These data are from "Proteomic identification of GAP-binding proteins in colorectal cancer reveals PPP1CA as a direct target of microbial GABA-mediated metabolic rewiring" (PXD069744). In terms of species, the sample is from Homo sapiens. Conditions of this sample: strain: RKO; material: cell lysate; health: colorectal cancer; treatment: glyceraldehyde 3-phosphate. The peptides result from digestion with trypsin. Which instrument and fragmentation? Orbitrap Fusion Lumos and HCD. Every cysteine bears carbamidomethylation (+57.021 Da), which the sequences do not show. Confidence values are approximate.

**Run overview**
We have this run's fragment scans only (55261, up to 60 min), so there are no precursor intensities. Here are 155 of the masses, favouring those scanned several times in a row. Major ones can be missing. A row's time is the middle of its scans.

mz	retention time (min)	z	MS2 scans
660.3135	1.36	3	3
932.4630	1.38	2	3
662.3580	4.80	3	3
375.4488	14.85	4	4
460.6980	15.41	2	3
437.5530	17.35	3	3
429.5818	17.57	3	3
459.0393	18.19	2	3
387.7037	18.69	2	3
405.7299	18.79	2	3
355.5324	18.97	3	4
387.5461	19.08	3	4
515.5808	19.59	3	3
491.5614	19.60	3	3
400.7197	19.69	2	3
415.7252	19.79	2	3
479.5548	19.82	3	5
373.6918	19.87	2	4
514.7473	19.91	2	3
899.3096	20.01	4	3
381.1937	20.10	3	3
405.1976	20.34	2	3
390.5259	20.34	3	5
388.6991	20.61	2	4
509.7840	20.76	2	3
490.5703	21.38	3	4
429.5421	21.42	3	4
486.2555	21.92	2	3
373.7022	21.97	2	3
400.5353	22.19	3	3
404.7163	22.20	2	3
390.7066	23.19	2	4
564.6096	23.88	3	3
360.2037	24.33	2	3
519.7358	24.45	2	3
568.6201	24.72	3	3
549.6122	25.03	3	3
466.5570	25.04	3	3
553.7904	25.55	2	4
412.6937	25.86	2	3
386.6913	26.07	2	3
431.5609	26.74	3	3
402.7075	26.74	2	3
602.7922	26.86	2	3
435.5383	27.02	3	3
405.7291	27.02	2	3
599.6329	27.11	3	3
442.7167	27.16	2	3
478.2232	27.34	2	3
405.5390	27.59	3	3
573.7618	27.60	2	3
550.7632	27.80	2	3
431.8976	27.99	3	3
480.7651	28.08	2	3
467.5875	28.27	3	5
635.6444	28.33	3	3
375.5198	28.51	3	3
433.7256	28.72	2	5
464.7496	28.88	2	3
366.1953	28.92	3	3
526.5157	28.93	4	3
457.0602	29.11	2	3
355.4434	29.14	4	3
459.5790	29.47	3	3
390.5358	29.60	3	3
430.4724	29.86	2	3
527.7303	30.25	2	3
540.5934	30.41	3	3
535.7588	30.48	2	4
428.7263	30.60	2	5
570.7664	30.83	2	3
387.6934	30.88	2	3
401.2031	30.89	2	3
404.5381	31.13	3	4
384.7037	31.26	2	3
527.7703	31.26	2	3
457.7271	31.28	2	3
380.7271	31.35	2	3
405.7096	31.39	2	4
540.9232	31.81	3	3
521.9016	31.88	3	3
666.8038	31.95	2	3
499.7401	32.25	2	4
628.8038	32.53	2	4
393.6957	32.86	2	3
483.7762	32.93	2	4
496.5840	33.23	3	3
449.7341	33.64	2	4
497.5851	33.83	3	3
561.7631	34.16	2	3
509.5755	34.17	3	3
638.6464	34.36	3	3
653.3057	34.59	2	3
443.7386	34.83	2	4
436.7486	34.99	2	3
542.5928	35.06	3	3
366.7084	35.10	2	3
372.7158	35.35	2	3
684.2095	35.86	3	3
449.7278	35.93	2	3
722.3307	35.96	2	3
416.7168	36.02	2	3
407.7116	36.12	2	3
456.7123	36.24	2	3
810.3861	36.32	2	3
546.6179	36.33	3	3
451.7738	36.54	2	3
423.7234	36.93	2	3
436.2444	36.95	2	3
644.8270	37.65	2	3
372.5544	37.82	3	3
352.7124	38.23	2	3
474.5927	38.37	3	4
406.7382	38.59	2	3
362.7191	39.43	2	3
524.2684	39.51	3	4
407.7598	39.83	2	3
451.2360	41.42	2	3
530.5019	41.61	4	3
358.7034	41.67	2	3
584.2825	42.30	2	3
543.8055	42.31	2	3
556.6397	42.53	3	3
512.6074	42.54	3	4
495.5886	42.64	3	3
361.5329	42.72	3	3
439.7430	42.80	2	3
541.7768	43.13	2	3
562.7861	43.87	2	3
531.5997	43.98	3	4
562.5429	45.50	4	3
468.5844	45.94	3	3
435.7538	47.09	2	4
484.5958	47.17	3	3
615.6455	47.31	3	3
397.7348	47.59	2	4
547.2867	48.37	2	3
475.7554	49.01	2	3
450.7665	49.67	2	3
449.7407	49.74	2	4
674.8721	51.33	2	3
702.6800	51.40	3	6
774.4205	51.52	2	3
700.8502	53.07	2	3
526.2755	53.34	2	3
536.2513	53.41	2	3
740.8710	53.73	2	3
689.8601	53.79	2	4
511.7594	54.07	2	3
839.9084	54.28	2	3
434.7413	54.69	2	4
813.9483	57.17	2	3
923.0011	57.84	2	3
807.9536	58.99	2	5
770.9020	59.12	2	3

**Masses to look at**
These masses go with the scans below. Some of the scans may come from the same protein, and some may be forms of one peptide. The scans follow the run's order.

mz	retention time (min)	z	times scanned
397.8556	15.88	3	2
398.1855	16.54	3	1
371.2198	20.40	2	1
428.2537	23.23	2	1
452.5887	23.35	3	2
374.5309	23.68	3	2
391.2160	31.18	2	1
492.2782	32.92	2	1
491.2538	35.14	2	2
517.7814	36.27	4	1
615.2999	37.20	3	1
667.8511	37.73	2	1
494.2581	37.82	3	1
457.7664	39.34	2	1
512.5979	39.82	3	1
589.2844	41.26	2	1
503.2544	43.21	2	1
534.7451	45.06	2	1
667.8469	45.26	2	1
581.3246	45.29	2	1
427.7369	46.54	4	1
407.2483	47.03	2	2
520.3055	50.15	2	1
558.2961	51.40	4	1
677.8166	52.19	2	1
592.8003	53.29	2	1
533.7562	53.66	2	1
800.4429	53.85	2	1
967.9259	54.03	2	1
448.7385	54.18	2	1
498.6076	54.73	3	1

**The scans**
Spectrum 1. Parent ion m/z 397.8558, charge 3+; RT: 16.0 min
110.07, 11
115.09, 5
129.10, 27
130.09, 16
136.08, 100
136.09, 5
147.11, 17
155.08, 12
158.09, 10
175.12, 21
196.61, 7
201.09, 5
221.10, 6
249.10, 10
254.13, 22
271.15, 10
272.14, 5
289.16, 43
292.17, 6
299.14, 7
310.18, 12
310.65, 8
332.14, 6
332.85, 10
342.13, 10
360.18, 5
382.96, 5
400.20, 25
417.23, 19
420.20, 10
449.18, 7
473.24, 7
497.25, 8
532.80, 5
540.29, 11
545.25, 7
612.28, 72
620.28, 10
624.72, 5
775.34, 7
Hits:
1. NRPEDYQGGR [fairly confident, 90%]
What each peak is: 136.08 (b2²⁺), 158.09 (y1-NH3), 175.12 (y1), 254.13 (b2-NH3), 271.15 (b2), 272.14 (y3-NH3), 289.16 (y3), 342.13 (int(PED)), 400.20 (y4-NH3), 417.23 (y4), 497.25 (b4), 612.28 (b5), 775.34 (b6)

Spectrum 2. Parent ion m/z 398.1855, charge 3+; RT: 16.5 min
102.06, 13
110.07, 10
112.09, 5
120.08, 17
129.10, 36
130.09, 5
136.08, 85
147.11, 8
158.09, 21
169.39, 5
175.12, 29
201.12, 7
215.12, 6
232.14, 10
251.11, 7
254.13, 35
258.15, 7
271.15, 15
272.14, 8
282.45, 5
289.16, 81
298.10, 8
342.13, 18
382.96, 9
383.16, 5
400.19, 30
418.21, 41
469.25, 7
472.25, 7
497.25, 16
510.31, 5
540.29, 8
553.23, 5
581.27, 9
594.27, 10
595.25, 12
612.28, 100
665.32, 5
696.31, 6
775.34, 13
Compared with scan 1, the neutral mass is about 0.99 Da heavier. Recurring here: that scan's b2, b4, b5, b6, y1 and y3. Moved by the same mass: that scan's y4 to 418.21.
Hits:
1. NRPEDYQ[Deamidated]GGR [confident, 99%]
What each peak is: 102.06 (imm. E), 112.09 (imm. R-NH3), 136.08 (imm. Y), 158.09 (y1-NH3), 175.12 (y1), 215.12 (y2-NH3), 232.14 (y2), 254.13 (b2-NH3), 271.15 (b2), 272.14 (y3-NH3), 289.16 (y3), 342.13 (int(PED)), 400.19 (y4-H2O), 418.21 (y4), 469.25 (a4), 497.25 (b4), 581.27 (y5), 594.27 (b5-H2O), 595.25 (b5-NH3), 612.28 (b5), 696.31 (y6), 775.34 (b6)

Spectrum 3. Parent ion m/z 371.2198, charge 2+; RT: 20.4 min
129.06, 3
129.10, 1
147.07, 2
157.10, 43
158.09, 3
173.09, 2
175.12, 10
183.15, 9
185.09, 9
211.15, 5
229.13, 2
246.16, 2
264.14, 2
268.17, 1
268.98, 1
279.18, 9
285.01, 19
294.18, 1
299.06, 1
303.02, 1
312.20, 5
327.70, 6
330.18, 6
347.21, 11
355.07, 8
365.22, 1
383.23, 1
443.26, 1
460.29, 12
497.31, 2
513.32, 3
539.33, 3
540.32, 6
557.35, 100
Hits:
1. SPLTAPR [leaning, 65%]
What each peak is: 157.10 (a2), 158.09 (y1-NH3), 173.09 (int(TA)), 175.12 (y1), 183.15 (int(PL-CO)), 185.09 (b2), 211.15 (int(PL)), 279.18 (y5²⁺), 294.18 (int(PLT-H2O)), 312.20 (int(PLT)), 327.70 (y6²⁺), 383.23 (int(PLTA)), 539.33 (y5-H2O), 540.32 (y5-NH3), 557.35 (y5)

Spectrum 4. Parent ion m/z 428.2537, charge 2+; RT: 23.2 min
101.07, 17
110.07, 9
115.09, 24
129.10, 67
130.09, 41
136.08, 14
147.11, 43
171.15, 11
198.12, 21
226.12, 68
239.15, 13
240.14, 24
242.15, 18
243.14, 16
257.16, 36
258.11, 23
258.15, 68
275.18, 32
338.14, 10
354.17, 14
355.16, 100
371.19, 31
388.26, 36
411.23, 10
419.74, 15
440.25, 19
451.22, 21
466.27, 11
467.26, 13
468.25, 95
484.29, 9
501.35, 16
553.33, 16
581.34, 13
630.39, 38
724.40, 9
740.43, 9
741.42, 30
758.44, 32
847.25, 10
Hits:
1. PQEIIQK [confident, 98%]
What each peak is: 101.07 (imm. Q), 129.10 (y1-H2O), 130.09 (y1-NH3), 147.11 (y1), 198.12 (a2), 226.12 (b2), 242.15 (int(IQ)), 243.14 (int(EI)), 257.16 (y2-H2O), 258.11 (int(QE)), 258.15 (y2-NH3), 275.18 (y2), 338.14 (b3-NH3), 355.16 (b3), 371.19 (int(QEI)), 388.26 (y3), 419.74 (precursor-NH3²⁺), 440.25 (a4), 451.22 (b4-NH3), 468.25 (b4), 501.35 (y4), 581.34 (b5), 630.39 (y5), 740.43 (y6-H2O), 741.42 (y6-NH3), 758.44 (y6)

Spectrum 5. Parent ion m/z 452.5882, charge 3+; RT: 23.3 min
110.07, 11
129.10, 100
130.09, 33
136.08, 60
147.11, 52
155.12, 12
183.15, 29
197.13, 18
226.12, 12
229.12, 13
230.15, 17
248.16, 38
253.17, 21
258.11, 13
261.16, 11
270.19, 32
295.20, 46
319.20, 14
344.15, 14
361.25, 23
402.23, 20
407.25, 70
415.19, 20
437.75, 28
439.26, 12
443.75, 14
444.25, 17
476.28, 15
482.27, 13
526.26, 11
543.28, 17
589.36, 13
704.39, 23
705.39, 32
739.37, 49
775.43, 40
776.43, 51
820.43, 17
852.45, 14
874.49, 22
Hits:
1. LRHPLGEAYATK [confident, 99%]
What each peak is: 110.07 (imm. H), 129.10 (y1-H2O), 130.09 (y1-NH3), 136.08 (imm. Y), 147.11 (y1), 230.15 (y2-H2O), 248.16 (y2), 253.17 (b2-NH3), 258.11 (int(GEA)), 270.19 (b2), 319.20 (y3), 402.23 (b7²⁺), 407.25 (b3), 437.75 (b8²⁺), 482.27 (y4), 739.37 (y7), 852.45 (y8), 874.49 (b8)

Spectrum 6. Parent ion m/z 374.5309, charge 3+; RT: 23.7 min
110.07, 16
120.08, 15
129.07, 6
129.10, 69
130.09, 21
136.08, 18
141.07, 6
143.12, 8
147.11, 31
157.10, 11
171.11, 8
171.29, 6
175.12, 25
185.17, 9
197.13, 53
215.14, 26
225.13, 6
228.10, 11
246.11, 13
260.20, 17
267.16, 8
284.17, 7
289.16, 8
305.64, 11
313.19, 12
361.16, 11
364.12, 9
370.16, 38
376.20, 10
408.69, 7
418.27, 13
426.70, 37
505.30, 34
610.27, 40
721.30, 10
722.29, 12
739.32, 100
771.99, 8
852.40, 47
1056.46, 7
Hits:
1. LGVIED[Dehydrated]HSNR [fairly confident, 85%]
What each peak is: 110.07 (imm. H), 129.10 (int(GV-CO)), 143.12 (a2), 157.10 (int(GV)), 171.11 (b2), 175.12 (y1), 289.16 (y2), 305.64 (y5²⁺), 361.16 (y6-H2O²⁺), 370.16 (y6²⁺), 376.20 (y3), 426.70 (y7²⁺), 610.27 (y5), 721.30 (y6-H2O), 722.29 (y6-NH3), 739.32 (y6), 852.40 (y7)

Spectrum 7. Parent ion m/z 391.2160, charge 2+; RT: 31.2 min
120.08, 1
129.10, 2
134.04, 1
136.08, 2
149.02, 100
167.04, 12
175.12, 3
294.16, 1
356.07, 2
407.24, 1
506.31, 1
Hits:
1. HGVIVAAD [fairly confident, 90%]
What each peak is: 134.04 (y1), 294.16 (b3), 407.24 (b4), 506.31 (b5)

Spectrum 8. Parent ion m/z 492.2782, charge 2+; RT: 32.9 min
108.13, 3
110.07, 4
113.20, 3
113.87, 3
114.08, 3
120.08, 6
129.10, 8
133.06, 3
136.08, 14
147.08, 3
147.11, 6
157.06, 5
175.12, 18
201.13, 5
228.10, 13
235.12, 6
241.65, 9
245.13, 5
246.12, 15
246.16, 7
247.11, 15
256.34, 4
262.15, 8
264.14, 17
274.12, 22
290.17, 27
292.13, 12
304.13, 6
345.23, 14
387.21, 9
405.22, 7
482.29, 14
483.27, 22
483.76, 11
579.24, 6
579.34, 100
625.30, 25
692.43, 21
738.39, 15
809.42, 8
Hits:
1. QYLPHVAR [confident, 99%]
What each peak is: 110.07 (imm. H), 136.08 (imm. Y), 175.12 (y1), 235.12 (int(PH)), 241.65 (y4²⁺), 246.16 (y2), 264.14 (a2), 274.12 (b2-H2O), 290.17 (y5²⁺), 292.13 (b2), 345.23 (y3), 387.21 (b3-H2O), 405.22 (b7²⁺), 482.29 (y4), 483.27 (precursor-H2O²⁺), 483.76 (precursor-NH3²⁺), 579.34 (y5), 692.43 (y6), 738.39 (b6), 809.42 (b7)

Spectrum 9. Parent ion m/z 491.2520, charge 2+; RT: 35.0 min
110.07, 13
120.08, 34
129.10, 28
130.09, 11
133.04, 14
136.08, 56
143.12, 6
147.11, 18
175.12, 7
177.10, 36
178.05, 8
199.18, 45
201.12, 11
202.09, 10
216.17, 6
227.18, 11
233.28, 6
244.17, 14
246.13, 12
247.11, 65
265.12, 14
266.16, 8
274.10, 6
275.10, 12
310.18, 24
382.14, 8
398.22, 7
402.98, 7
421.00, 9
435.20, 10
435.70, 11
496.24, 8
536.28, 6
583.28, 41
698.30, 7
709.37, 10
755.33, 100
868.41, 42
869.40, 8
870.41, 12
Hits:
1. ILGDSGEYK [confident, 99%]
What each peak is: 129.10 (y1-H2O), 130.09 (y1-NH3), 136.08 (imm. Y), 147.11 (y1), 199.18 (a2), 227.18 (b2), 310.18 (y2), 496.24 (y4), 583.28 (y5), 698.30 (y6), 755.33 (y7), 868.41 (y8)

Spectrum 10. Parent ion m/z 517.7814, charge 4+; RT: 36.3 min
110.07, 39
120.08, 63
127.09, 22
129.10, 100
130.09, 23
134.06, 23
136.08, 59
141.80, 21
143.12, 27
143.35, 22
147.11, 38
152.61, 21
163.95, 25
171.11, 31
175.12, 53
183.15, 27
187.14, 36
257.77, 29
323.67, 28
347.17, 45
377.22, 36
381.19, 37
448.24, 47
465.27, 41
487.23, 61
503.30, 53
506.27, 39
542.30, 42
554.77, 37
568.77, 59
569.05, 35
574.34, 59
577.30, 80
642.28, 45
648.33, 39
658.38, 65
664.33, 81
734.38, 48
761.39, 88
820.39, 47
Hits:
1. KVQFAPEKPGPQPSAETTR [fairly confident, 90%]
What each peak is: 120.08 (imm. F), 175.12 (y1), 323.67 (y6-H2O²⁺), 347.17 (int(QFA)), 377.22 (y3), 381.19 (y7²⁺), 503.30 (b4), 574.34 (b5), 577.30 (y5), 664.33 (y6), 761.39 (y7)

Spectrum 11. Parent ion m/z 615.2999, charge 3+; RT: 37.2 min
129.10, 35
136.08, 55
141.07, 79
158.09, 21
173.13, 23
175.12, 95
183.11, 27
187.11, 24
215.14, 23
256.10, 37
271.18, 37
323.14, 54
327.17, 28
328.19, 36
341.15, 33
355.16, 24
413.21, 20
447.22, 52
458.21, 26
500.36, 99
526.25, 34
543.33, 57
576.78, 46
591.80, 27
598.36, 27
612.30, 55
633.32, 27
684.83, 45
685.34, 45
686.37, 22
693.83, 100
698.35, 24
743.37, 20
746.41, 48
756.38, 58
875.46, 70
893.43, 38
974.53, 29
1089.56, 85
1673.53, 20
Hits:
1. EGATVYATGTHAQVED[Dehydrated]GR [doubtful, 30%]
2. EGATVYATGTHAQVE[Dehydrated]DGR [doubtful, 10%]
What each peak is (first sequence): 136.08 (imm. Y), 158.09 (y1-NH3), 175.12 (y1), 341.15 (b4-H2O), 447.22 (y8²⁺), 458.21 (y4), 526.25 (y10²⁺), 576.78 (y11²⁺), 612.30 (y12²⁺), 684.83 (b14-H2O²⁺), 685.34 (y6), 693.83 (b14²⁺), 743.37 (y14²⁺), 756.38 (y7), 893.43 (y8)

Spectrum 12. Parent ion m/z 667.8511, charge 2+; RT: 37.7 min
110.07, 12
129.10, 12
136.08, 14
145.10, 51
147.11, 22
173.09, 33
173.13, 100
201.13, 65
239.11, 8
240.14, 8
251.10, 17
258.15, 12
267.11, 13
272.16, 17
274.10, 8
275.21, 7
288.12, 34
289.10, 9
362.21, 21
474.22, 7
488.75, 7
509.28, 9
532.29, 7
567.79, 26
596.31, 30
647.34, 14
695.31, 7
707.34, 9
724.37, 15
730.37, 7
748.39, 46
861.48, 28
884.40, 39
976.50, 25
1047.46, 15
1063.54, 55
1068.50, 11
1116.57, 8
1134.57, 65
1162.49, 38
Hits:
1. SLASDITDEQKK [confident, 99%]
What each peak is: 129.10 (y1-H2O), 147.11 (y1), 173.13 (a2), 201.13 (b2), 272.16 (b3), 274.10 (int(ASD)), 275.21 (y2), 488.75 (y8²⁺), 567.79 (y10²⁺), 647.34 (y5), 748.39 (y6), 861.48 (y7), 976.50 (y8), 1063.54 (y9), 1116.57 (y10-H2O), 1134.57 (y10)

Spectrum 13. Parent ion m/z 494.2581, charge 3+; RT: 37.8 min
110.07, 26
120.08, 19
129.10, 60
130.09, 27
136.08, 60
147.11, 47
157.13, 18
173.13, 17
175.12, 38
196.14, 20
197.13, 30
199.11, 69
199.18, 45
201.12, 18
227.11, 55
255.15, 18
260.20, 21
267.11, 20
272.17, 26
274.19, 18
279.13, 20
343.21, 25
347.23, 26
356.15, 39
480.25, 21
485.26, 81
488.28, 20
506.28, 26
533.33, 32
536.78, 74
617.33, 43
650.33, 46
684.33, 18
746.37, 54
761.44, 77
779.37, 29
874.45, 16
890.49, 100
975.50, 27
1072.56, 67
Hits:
1. IASHPPVEGSYAPR [confident, 99%]
What each peak is: 110.07 (imm. H), 136.08 (imm. Y), 157.13 (a2), 175.12 (y1), 255.15 (y2-NH3), 272.17 (y2), 343.21 (y3), 480.25 (int(PPVEG)), 506.28 (b5), 536.78 (y10²⁺), 650.33 (y6), 684.33 (y13²⁺), 779.37 (y7), 975.50 (b10), 1072.56 (y10)

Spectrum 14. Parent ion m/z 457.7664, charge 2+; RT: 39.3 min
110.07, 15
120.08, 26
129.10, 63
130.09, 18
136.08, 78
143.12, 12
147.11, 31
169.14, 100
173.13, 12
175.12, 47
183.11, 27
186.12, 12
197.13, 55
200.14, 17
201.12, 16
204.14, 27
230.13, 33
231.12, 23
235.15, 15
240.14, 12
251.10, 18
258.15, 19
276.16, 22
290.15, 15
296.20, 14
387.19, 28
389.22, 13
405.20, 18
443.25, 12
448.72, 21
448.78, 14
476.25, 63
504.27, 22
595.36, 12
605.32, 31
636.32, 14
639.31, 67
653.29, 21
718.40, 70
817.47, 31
Hits:
1. PVLTVEEK [confident, 99%]
What each peak is: 129.10 (y1-H2O), 130.09 (y1-NH3), 147.11 (y1), 169.14 (a2), 197.13 (b2), 258.15 (y2-H2O), 276.16 (y2), 387.19 (y3-H2O), 405.20 (y3), 443.25 (int(LTVE)), 504.27 (y4), 605.32 (y5), 718.40 (y6), 817.47 (y7)

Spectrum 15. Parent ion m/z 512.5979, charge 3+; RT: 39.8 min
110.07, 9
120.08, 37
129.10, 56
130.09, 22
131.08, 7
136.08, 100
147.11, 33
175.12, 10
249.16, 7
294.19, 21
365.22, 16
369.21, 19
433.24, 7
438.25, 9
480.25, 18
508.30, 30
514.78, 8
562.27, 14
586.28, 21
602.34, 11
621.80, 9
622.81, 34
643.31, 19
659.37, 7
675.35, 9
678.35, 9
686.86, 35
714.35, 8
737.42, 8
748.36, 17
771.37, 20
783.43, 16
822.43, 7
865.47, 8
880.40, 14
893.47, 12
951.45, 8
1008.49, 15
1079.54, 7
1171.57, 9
Hits:
1. YKRPGYGAYDAFK [confident, 99%]
What each peak is: 120.08 (imm. F), 129.10 (y1-H2O), 130.09 (y1-NH3), 136.08 (imm. Y), 147.11 (y1), 294.19 (y2), 365.22 (y3), 480.25 (y4), 586.28 (b10²⁺), 602.34 (b5), 621.80 (b11²⁺), 622.81 (y11²⁺), 643.31 (y5), 678.35 (y12-NH3²⁺), 686.86 (y12²⁺), 714.35 (y6), 771.37 (y7), 822.43 (b7), 865.47 (a8), 893.47 (b8), 1171.57 (b10)

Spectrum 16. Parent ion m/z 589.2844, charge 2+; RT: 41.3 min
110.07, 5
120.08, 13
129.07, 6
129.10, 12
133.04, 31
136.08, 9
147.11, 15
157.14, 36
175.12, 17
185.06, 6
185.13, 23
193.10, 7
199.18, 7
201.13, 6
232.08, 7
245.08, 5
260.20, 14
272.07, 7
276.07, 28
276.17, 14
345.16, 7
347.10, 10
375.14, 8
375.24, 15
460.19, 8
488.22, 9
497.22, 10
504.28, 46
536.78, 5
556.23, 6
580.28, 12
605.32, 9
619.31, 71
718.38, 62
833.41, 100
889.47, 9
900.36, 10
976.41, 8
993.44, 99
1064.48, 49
Hits:
1. LACDVDQ[Deamidated]VTR [confident, 99%]
What each peak is: 133.04 (imm. C(cam)), 157.14 (a2), 175.12 (y1), 185.13 (b2), 201.13 (int(VT)), 232.08 (int(AC)), 245.08 (int(DQ[Deamidated])), 276.07 (int(CD)), 276.17 (y2), 345.16 (b3), 347.10 (int(ACD)), 375.14 (int(CDV)), 375.24 (y3), 460.19 (b4), 488.22 (y8-H2O²⁺), 497.22 (y8²⁺), 504.28 (y4), 580.28 (precursor-H2O²⁺), 619.31 (y5), 718.38 (y6), 833.41 (y7), 976.41 (y8-NH3), 993.44 (y8), 1064.48 (y9)

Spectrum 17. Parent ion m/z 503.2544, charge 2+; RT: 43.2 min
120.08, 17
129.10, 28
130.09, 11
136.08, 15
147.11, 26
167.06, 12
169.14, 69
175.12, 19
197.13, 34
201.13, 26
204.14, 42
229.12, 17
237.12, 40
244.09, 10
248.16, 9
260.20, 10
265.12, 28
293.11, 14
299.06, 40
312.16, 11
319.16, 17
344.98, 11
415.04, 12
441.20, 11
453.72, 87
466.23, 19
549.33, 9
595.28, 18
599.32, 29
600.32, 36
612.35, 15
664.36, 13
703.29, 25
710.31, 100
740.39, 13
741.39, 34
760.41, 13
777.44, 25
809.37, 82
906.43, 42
Hits:
1. VPVDEFDGK [confident, 99%]
What each peak is: 120.08 (imm. F), 129.10 (y1-H2O), 130.09 (y1-NH3), 147.11 (y1), 169.14 (a2), 197.13 (b2), 204.14 (y2), 312.16 (int(PVD)), 319.16 (y3), 441.20 (int(PVDE)), 453.72 (y8²⁺), 466.23 (y4), 595.28 (y5), 703.29 (int(PVDEFD)), 710.31 (y6), 809.37 (y7), 906.43 (y8)

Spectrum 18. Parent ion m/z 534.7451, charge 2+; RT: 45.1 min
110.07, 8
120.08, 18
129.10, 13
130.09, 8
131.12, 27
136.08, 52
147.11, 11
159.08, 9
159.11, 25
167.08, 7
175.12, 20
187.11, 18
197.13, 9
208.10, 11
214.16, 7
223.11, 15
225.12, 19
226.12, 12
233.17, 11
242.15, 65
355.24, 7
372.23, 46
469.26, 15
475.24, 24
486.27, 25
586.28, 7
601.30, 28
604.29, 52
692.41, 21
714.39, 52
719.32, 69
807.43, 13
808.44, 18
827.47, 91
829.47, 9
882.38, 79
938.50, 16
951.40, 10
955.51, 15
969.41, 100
Hits:
1. VSYDEWNR [confident, 99%]
What each peak is: 136.08 (imm. Y), 159.11 (a2), 175.12 (y1), 187.11 (b2), 475.24 (y3), 586.28 (y4-H2O), 604.29 (y4), 719.32 (y5), 882.38 (y6), 951.40 (y7-H2O), 969.41 (y7)
Likely interfering peptide: LQIIDNPQK [z=2] - 147.11 (y1), 242.15 (b2), 355.24 (b3), 372.23 (y3), 486.27 (y4), 601.30 (y5), 714.39 (y6), 827.47 (y7)

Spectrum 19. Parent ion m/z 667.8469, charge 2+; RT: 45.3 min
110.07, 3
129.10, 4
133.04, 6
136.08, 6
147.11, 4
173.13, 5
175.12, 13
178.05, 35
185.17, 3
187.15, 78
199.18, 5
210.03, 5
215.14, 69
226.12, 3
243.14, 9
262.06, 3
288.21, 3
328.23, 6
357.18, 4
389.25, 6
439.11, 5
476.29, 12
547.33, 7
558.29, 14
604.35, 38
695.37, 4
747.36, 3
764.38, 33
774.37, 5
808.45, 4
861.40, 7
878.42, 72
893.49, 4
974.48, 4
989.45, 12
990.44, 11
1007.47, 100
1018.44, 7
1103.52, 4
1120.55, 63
Hits:
1. TLIQ[Deamidated]NCGASTIR [confident, 99%]
What each peak is: 133.04 (imm. C(cam)), 175.12 (y1), 187.15 (a2), 215.14 (b2), 243.14 (int(IQ[Deamidated])), 288.21 (y2), 328.23 (b3), 357.18 (int(IQ[Deamidated]N)), 389.25 (y3), 476.29 (y4), 547.33 (y5), 604.35 (y6), 747.36 (y7-NH3), 764.38 (y7), 861.40 (y8-NH3), 878.42 (y8), 989.45 (y9-H2O), 990.44 (y9-NH3), 1007.47 (y9), 1103.52 (y10-NH3), 1120.55 (y10)

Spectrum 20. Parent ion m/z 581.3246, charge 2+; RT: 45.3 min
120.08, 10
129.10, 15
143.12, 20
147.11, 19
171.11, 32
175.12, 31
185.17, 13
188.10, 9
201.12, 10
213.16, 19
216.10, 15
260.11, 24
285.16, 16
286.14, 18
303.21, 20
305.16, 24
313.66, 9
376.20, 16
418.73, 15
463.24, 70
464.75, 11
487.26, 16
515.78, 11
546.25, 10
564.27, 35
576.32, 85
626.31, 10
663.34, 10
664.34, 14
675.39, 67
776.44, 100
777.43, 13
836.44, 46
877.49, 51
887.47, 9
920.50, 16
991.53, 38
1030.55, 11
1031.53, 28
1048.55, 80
Hits:
1. LGNTTVICGVK [confident, 99%]
What each peak is: 129.10 (y1-H2O), 143.12 (a2), 147.11 (y1), 171.11 (b2), 185.17 (int(VI-CO)), 188.10 (int(NT-CO)), 201.12 (int(TV)), 213.16 (int(VI)), 216.10 (int(NT)), 285.16 (b3), 303.21 (y3), 463.24 (y4), 487.26 (y9-H2O²⁺), 515.78 (y10-H2O²⁺), 576.32 (y5), 675.39 (y6), 776.44 (y7), 877.49 (y8), 991.53 (y9), 1030.55 (y10-H2O), 1031.53 (y10-NH3), 1048.55 (y10)

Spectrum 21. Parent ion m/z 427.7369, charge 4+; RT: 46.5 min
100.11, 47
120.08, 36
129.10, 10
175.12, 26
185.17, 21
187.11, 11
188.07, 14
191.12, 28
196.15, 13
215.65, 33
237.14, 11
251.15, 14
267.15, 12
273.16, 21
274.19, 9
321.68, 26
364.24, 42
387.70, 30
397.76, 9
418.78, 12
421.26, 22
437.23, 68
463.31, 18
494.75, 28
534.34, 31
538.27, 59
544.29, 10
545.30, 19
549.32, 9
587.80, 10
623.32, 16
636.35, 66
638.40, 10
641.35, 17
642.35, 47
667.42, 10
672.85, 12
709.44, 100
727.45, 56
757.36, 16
Hits:
1. LLHVAVSDVNDDVRR [confident, 99%]
What each peak is: 175.12 (y1), 215.65 (y3²⁺), 273.16 (y4²⁺), 364.24 (b3), 387.70 (y6²⁺), 421.26 (int(LHVA)), 437.23 (y7²⁺), 463.31 (b4), 494.75 (y8²⁺), 534.34 (b5), 538.27 (y9²⁺), 587.80 (y10²⁺), 623.32 (y11²⁺), 672.85 (y12²⁺), 757.36 (y6-NH3)

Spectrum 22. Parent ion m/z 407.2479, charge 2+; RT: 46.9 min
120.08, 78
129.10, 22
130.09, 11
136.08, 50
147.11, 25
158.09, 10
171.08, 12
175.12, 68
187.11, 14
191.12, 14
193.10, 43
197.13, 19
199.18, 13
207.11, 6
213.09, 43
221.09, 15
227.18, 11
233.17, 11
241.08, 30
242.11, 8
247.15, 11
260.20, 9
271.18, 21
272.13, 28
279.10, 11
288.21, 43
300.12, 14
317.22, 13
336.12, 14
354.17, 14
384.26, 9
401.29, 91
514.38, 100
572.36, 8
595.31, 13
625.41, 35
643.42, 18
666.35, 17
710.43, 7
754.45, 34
Hits:
1. PVSELIR [tentative, 45%]
What each peak is: 158.09 (y1-NH3), 175.12 (y1), 197.13 (b2), 271.18 (y2-NH3), 288.21 (y2), 384.26 (y3-NH3), 401.29 (y3)

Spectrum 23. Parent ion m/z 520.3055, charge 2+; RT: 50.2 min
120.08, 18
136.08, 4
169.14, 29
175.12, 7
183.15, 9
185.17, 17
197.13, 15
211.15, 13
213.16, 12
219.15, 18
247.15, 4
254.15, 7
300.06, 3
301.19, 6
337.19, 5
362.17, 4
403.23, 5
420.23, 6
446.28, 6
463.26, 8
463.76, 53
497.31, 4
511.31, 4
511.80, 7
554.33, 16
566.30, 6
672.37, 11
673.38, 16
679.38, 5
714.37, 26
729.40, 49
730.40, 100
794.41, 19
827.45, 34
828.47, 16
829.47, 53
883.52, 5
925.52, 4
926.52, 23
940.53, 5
Hits:
1. IPVGPETLGR isolated at M+1 [fairly confident, 85%]
What each peak is: 175.12 (y1), 183.15 (a2), 211.15 (b2), 446.28 (y4), 463.26 (y9²⁺), 463.76 (y9²⁺ isotope), 672.37 (y6), 673.38 (y6 isotope), 729.40 (y7), 730.40 (y7 isotope), 828.47 (y8), 829.47 (y8 isotope), 925.52 (y9), 926.52 (y9 isotope)
Likely interfering peptide: FVDLYGAQK [z=2] - 247.15 (b2), 362.17 (b3), 403.23 (y4), 566.30 (y5), 679.38 (y6), 794.41 (y7)

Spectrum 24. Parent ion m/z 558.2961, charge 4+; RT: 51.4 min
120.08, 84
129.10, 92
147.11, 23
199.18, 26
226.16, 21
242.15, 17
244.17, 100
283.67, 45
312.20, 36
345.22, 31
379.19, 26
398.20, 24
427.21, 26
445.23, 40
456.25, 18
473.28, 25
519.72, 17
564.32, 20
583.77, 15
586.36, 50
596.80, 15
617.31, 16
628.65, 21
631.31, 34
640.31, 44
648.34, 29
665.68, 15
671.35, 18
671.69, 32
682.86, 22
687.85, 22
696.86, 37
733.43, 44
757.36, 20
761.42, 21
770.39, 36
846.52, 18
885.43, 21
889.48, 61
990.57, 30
Hits: unidentified

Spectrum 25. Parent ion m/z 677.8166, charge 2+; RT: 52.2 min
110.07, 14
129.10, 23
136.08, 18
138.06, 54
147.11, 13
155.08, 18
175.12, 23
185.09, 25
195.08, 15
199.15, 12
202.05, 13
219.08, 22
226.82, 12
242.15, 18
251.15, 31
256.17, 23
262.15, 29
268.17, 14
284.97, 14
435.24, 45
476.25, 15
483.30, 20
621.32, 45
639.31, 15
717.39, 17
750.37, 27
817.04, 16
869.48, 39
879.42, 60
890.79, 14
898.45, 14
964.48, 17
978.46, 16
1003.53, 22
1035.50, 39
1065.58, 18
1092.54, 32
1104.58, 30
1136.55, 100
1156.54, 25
Hits:
1. AM[Oxidation]TGVEQ[Deamidated]WPYR [confident, 99%]
What each peak is: 136.08 (imm. Y), 155.08 (b2-CH4SO), 175.12 (y1), 219.08 (b2), 435.24 (y3), 621.32 (y4), 750.37 (y5), 879.42 (y6), 978.46 (y7), 1035.50 (y8), 1136.55 (y9)

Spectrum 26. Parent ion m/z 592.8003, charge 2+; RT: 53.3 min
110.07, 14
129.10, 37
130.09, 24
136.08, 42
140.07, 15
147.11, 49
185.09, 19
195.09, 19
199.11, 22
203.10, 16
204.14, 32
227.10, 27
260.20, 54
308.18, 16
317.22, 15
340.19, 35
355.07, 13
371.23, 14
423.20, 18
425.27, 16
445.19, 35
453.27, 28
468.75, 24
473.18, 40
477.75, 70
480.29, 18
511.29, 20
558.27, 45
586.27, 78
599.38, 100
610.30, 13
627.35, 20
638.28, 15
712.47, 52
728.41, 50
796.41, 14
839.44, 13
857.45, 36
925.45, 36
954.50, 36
Hits:
1. ETPETFYIGK [confident, 99%]
What each peak is: 129.10 (y1-H2O), 130.09 (y1-NH3), 136.08 (imm. Y), 147.11 (y1), 203.10 (a2), 204.14 (y2), 317.22 (y3), 468.75 (y8-H2O²⁺), 477.75 (y8²⁺), 480.29 (y4), 627.35 (y5), 638.28 (int(PETFY)), 728.41 (y6), 839.44 (y7-H2O), 857.45 (y7), 954.50 (y8)

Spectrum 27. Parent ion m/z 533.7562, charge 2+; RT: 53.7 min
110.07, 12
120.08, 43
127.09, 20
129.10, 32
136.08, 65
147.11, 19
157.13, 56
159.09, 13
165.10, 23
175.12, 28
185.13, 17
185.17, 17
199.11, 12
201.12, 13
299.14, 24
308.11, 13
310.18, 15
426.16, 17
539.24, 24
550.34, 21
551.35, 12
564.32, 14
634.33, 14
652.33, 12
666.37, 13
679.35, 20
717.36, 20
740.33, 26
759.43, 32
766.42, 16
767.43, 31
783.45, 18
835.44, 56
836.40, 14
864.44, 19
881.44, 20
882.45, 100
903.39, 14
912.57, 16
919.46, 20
Hits:
1. ACGVDFEIR [leaning, 70%]
What each peak is: 120.08 (imm. F), 175.12 (y1), 564.32 (y4), 679.35 (y5), 835.44 (y7)

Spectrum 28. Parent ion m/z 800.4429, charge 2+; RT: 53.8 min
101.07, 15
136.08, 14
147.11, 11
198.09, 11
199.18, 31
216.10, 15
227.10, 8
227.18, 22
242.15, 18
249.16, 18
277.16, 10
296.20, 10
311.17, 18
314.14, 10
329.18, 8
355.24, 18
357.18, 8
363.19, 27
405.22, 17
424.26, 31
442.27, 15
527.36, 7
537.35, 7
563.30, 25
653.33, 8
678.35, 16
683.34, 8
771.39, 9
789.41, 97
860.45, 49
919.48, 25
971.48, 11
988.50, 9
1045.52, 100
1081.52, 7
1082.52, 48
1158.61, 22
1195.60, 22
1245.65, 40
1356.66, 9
Hits:
1. LLQSIGQAPESISEK [confident, 99%]
What each peak is: 101.07 (imm. Q), 147.11 (y1), 198.09 (int(QS-H2O)), 199.18 (a2), 216.10 (int(QS)), 227.10 (int(PE)), 227.18 (b2), 242.15 (int(LQ)), 311.17 (int(LQS-H2O)), 314.14 (int(PES)), 329.18 (int(LQS)), 355.24 (b3), 363.19 (y3), 424.26 (b4-H2O), 442.27 (b4), 537.35 (b5-H2O), 563.30 (y5), 678.35 (y13-H2O²⁺), 771.39 (y7-H2O), 789.41 (y7), 860.45 (y8), 971.48 (y9-NH3), 988.50 (y9), 1045.52 (y10), 1158.61 (y11), 1245.65 (y12), 1356.66 (y13-NH3)

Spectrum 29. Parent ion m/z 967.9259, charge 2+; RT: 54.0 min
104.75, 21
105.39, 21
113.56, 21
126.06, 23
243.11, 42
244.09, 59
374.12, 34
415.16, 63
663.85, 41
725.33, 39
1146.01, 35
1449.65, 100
Hits:
1. NENGAPEDEENFEEAIK [tentative, 60%]
What each peak is: 243.11 (int(NGA)), 244.09 (b2), 374.12 (int(EDE)), 415.16 (b4), 725.33 (y12²⁺), 1449.65 (y12)

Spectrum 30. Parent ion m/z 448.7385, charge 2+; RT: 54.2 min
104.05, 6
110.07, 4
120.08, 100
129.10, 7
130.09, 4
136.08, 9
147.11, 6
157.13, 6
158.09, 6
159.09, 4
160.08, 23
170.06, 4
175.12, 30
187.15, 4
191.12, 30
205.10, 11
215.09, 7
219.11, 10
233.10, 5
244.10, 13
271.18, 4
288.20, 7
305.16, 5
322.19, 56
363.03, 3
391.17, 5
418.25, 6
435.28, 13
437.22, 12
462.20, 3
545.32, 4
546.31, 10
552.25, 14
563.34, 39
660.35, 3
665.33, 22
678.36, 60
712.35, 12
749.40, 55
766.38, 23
Hits:
1. FADQFLR [confident, 99%]
What each peak is: 120.08 (imm. F), 158.09 (y1-NH3), 175.12 (y1), 191.12 (a2), 219.11 (b2), 244.10 (int(DQ)), 271.18 (y2-NH3), 288.20 (y2), 391.17 (int(DQF)), 418.25 (y3-NH3), 435.28 (y3), 462.20 (b4), 545.32 (y4-H2O), 546.31 (y4-NH3), 563.34 (y4), 660.35 (y5-H2O), 678.36 (y5), 749.40 (y6)

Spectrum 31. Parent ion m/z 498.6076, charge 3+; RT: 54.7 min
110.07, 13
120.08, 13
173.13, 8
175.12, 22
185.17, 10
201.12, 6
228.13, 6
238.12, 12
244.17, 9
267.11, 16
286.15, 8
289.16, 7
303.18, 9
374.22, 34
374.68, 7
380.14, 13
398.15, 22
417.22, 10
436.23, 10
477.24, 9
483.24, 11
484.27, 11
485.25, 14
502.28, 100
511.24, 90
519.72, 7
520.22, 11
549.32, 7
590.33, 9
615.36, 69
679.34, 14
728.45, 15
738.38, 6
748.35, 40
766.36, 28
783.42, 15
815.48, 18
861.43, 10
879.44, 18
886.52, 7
Hits:
1. HEMLPASLIQAQR [confident, 99%]
What each peak is: 110.07 (imm. H), 173.13 (int(SL-CO)), 175.12 (y1), 201.12 (int(SL)), 267.11 (b2), 286.15 (y2-NH3), 303.18 (y2), 374.22 (y3), 374.68 (b7-H2O²⁺), 380.14 (b3-H2O), 398.15 (b3), 483.24 (a4), 484.27 (y4-H2O), 485.25 (y4-NH3), 502.28 (y4), 511.24 (b4), 615.36 (y5), 679.34 (b6), 728.45 (y6), 748.35 (b7-H2O), 766.36 (b7), 815.48 (y7), 861.43 (b8-H2O), 879.44 (b8), 886.52 (y8)

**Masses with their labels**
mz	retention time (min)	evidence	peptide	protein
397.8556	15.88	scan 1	NRPEDYQGGR	PDIA6
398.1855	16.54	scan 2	NRPEDYQ[Deamidated]GGR	PDIA6
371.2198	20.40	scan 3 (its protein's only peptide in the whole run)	SPLTAPR (uncertain)	FAM181B, if the peptide is right (rests on one peptide)
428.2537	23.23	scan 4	PQEIIQK	-
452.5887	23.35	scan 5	LRHPLGEAYATK	HDHD3
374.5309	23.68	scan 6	LGVIED[Dehydrated]HSNR	HSP90B1 (or a close relative)
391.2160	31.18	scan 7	HGVIVAAD	PSMB5
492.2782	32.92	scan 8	QYLPHVAR	SURF4
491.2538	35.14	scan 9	ILGDSGEYK	PTRH2
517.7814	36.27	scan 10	KVQFAPEKPGPQPSAETTR	ARRB2
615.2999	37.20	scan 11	EGATVYATGTHAQVED[Dehydrated]GR (only a guess)	PYCR1, if the peptide is right
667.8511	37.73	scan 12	SLASDITDEQKK	NQO2
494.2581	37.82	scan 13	IASHPPVEGSYAPR	SND1
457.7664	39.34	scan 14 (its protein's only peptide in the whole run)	PVLTVEEK	NT5C3A (rests on one peptide)
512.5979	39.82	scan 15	YKRPGYGAYDAFK	EIF2S1
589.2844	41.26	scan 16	LACDVDQ[Deamidated]VTR	PRKDC
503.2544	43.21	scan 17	VPVDEFDGK	DDX1
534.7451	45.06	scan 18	VSYDEWNR	AGL
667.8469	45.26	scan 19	TLIQ[Deamidated]NCGASTIR	CCT3
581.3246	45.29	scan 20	LGNTTVICGVK	EXOSC8
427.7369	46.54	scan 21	LLHVAVSDVNDDVRR	PSMD1
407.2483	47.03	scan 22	PVSELIR (only a guess)	-
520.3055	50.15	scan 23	IPVGPETLGR isolated at M+1	ATP5F1B
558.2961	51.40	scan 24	unlabelled	-
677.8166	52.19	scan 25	AM[Oxidation]TGVEQ[Deamidated]WPYR	CCT3
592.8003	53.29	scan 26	ETPETFYIGK	SUPT6H
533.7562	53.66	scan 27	ACGVDFEIR (uncertain)	ARRB2, if the peptide is right
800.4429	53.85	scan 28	LLQSIGQAPESISEK	NAE1
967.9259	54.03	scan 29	NENGAPEDEENFEEAIK (uncertain)	NAE1, if the peptide is right
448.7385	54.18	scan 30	FADQFLR	SURF4
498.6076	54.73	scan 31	HEMLPASLIQAQR	PGD

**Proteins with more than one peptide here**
- Scans 8 and 30: 2 peptides of Surfeit locus protein 4 (SURF4, O15260). These scans cover residues 13-19 and 23-30 of its 269 residues.
- Scans 19 and 25: 2 peptides of T-complex protein 1 subunit gamma (CCT3, P49368). These scans cover residues 428-438 and 450-461 of its 545 residues.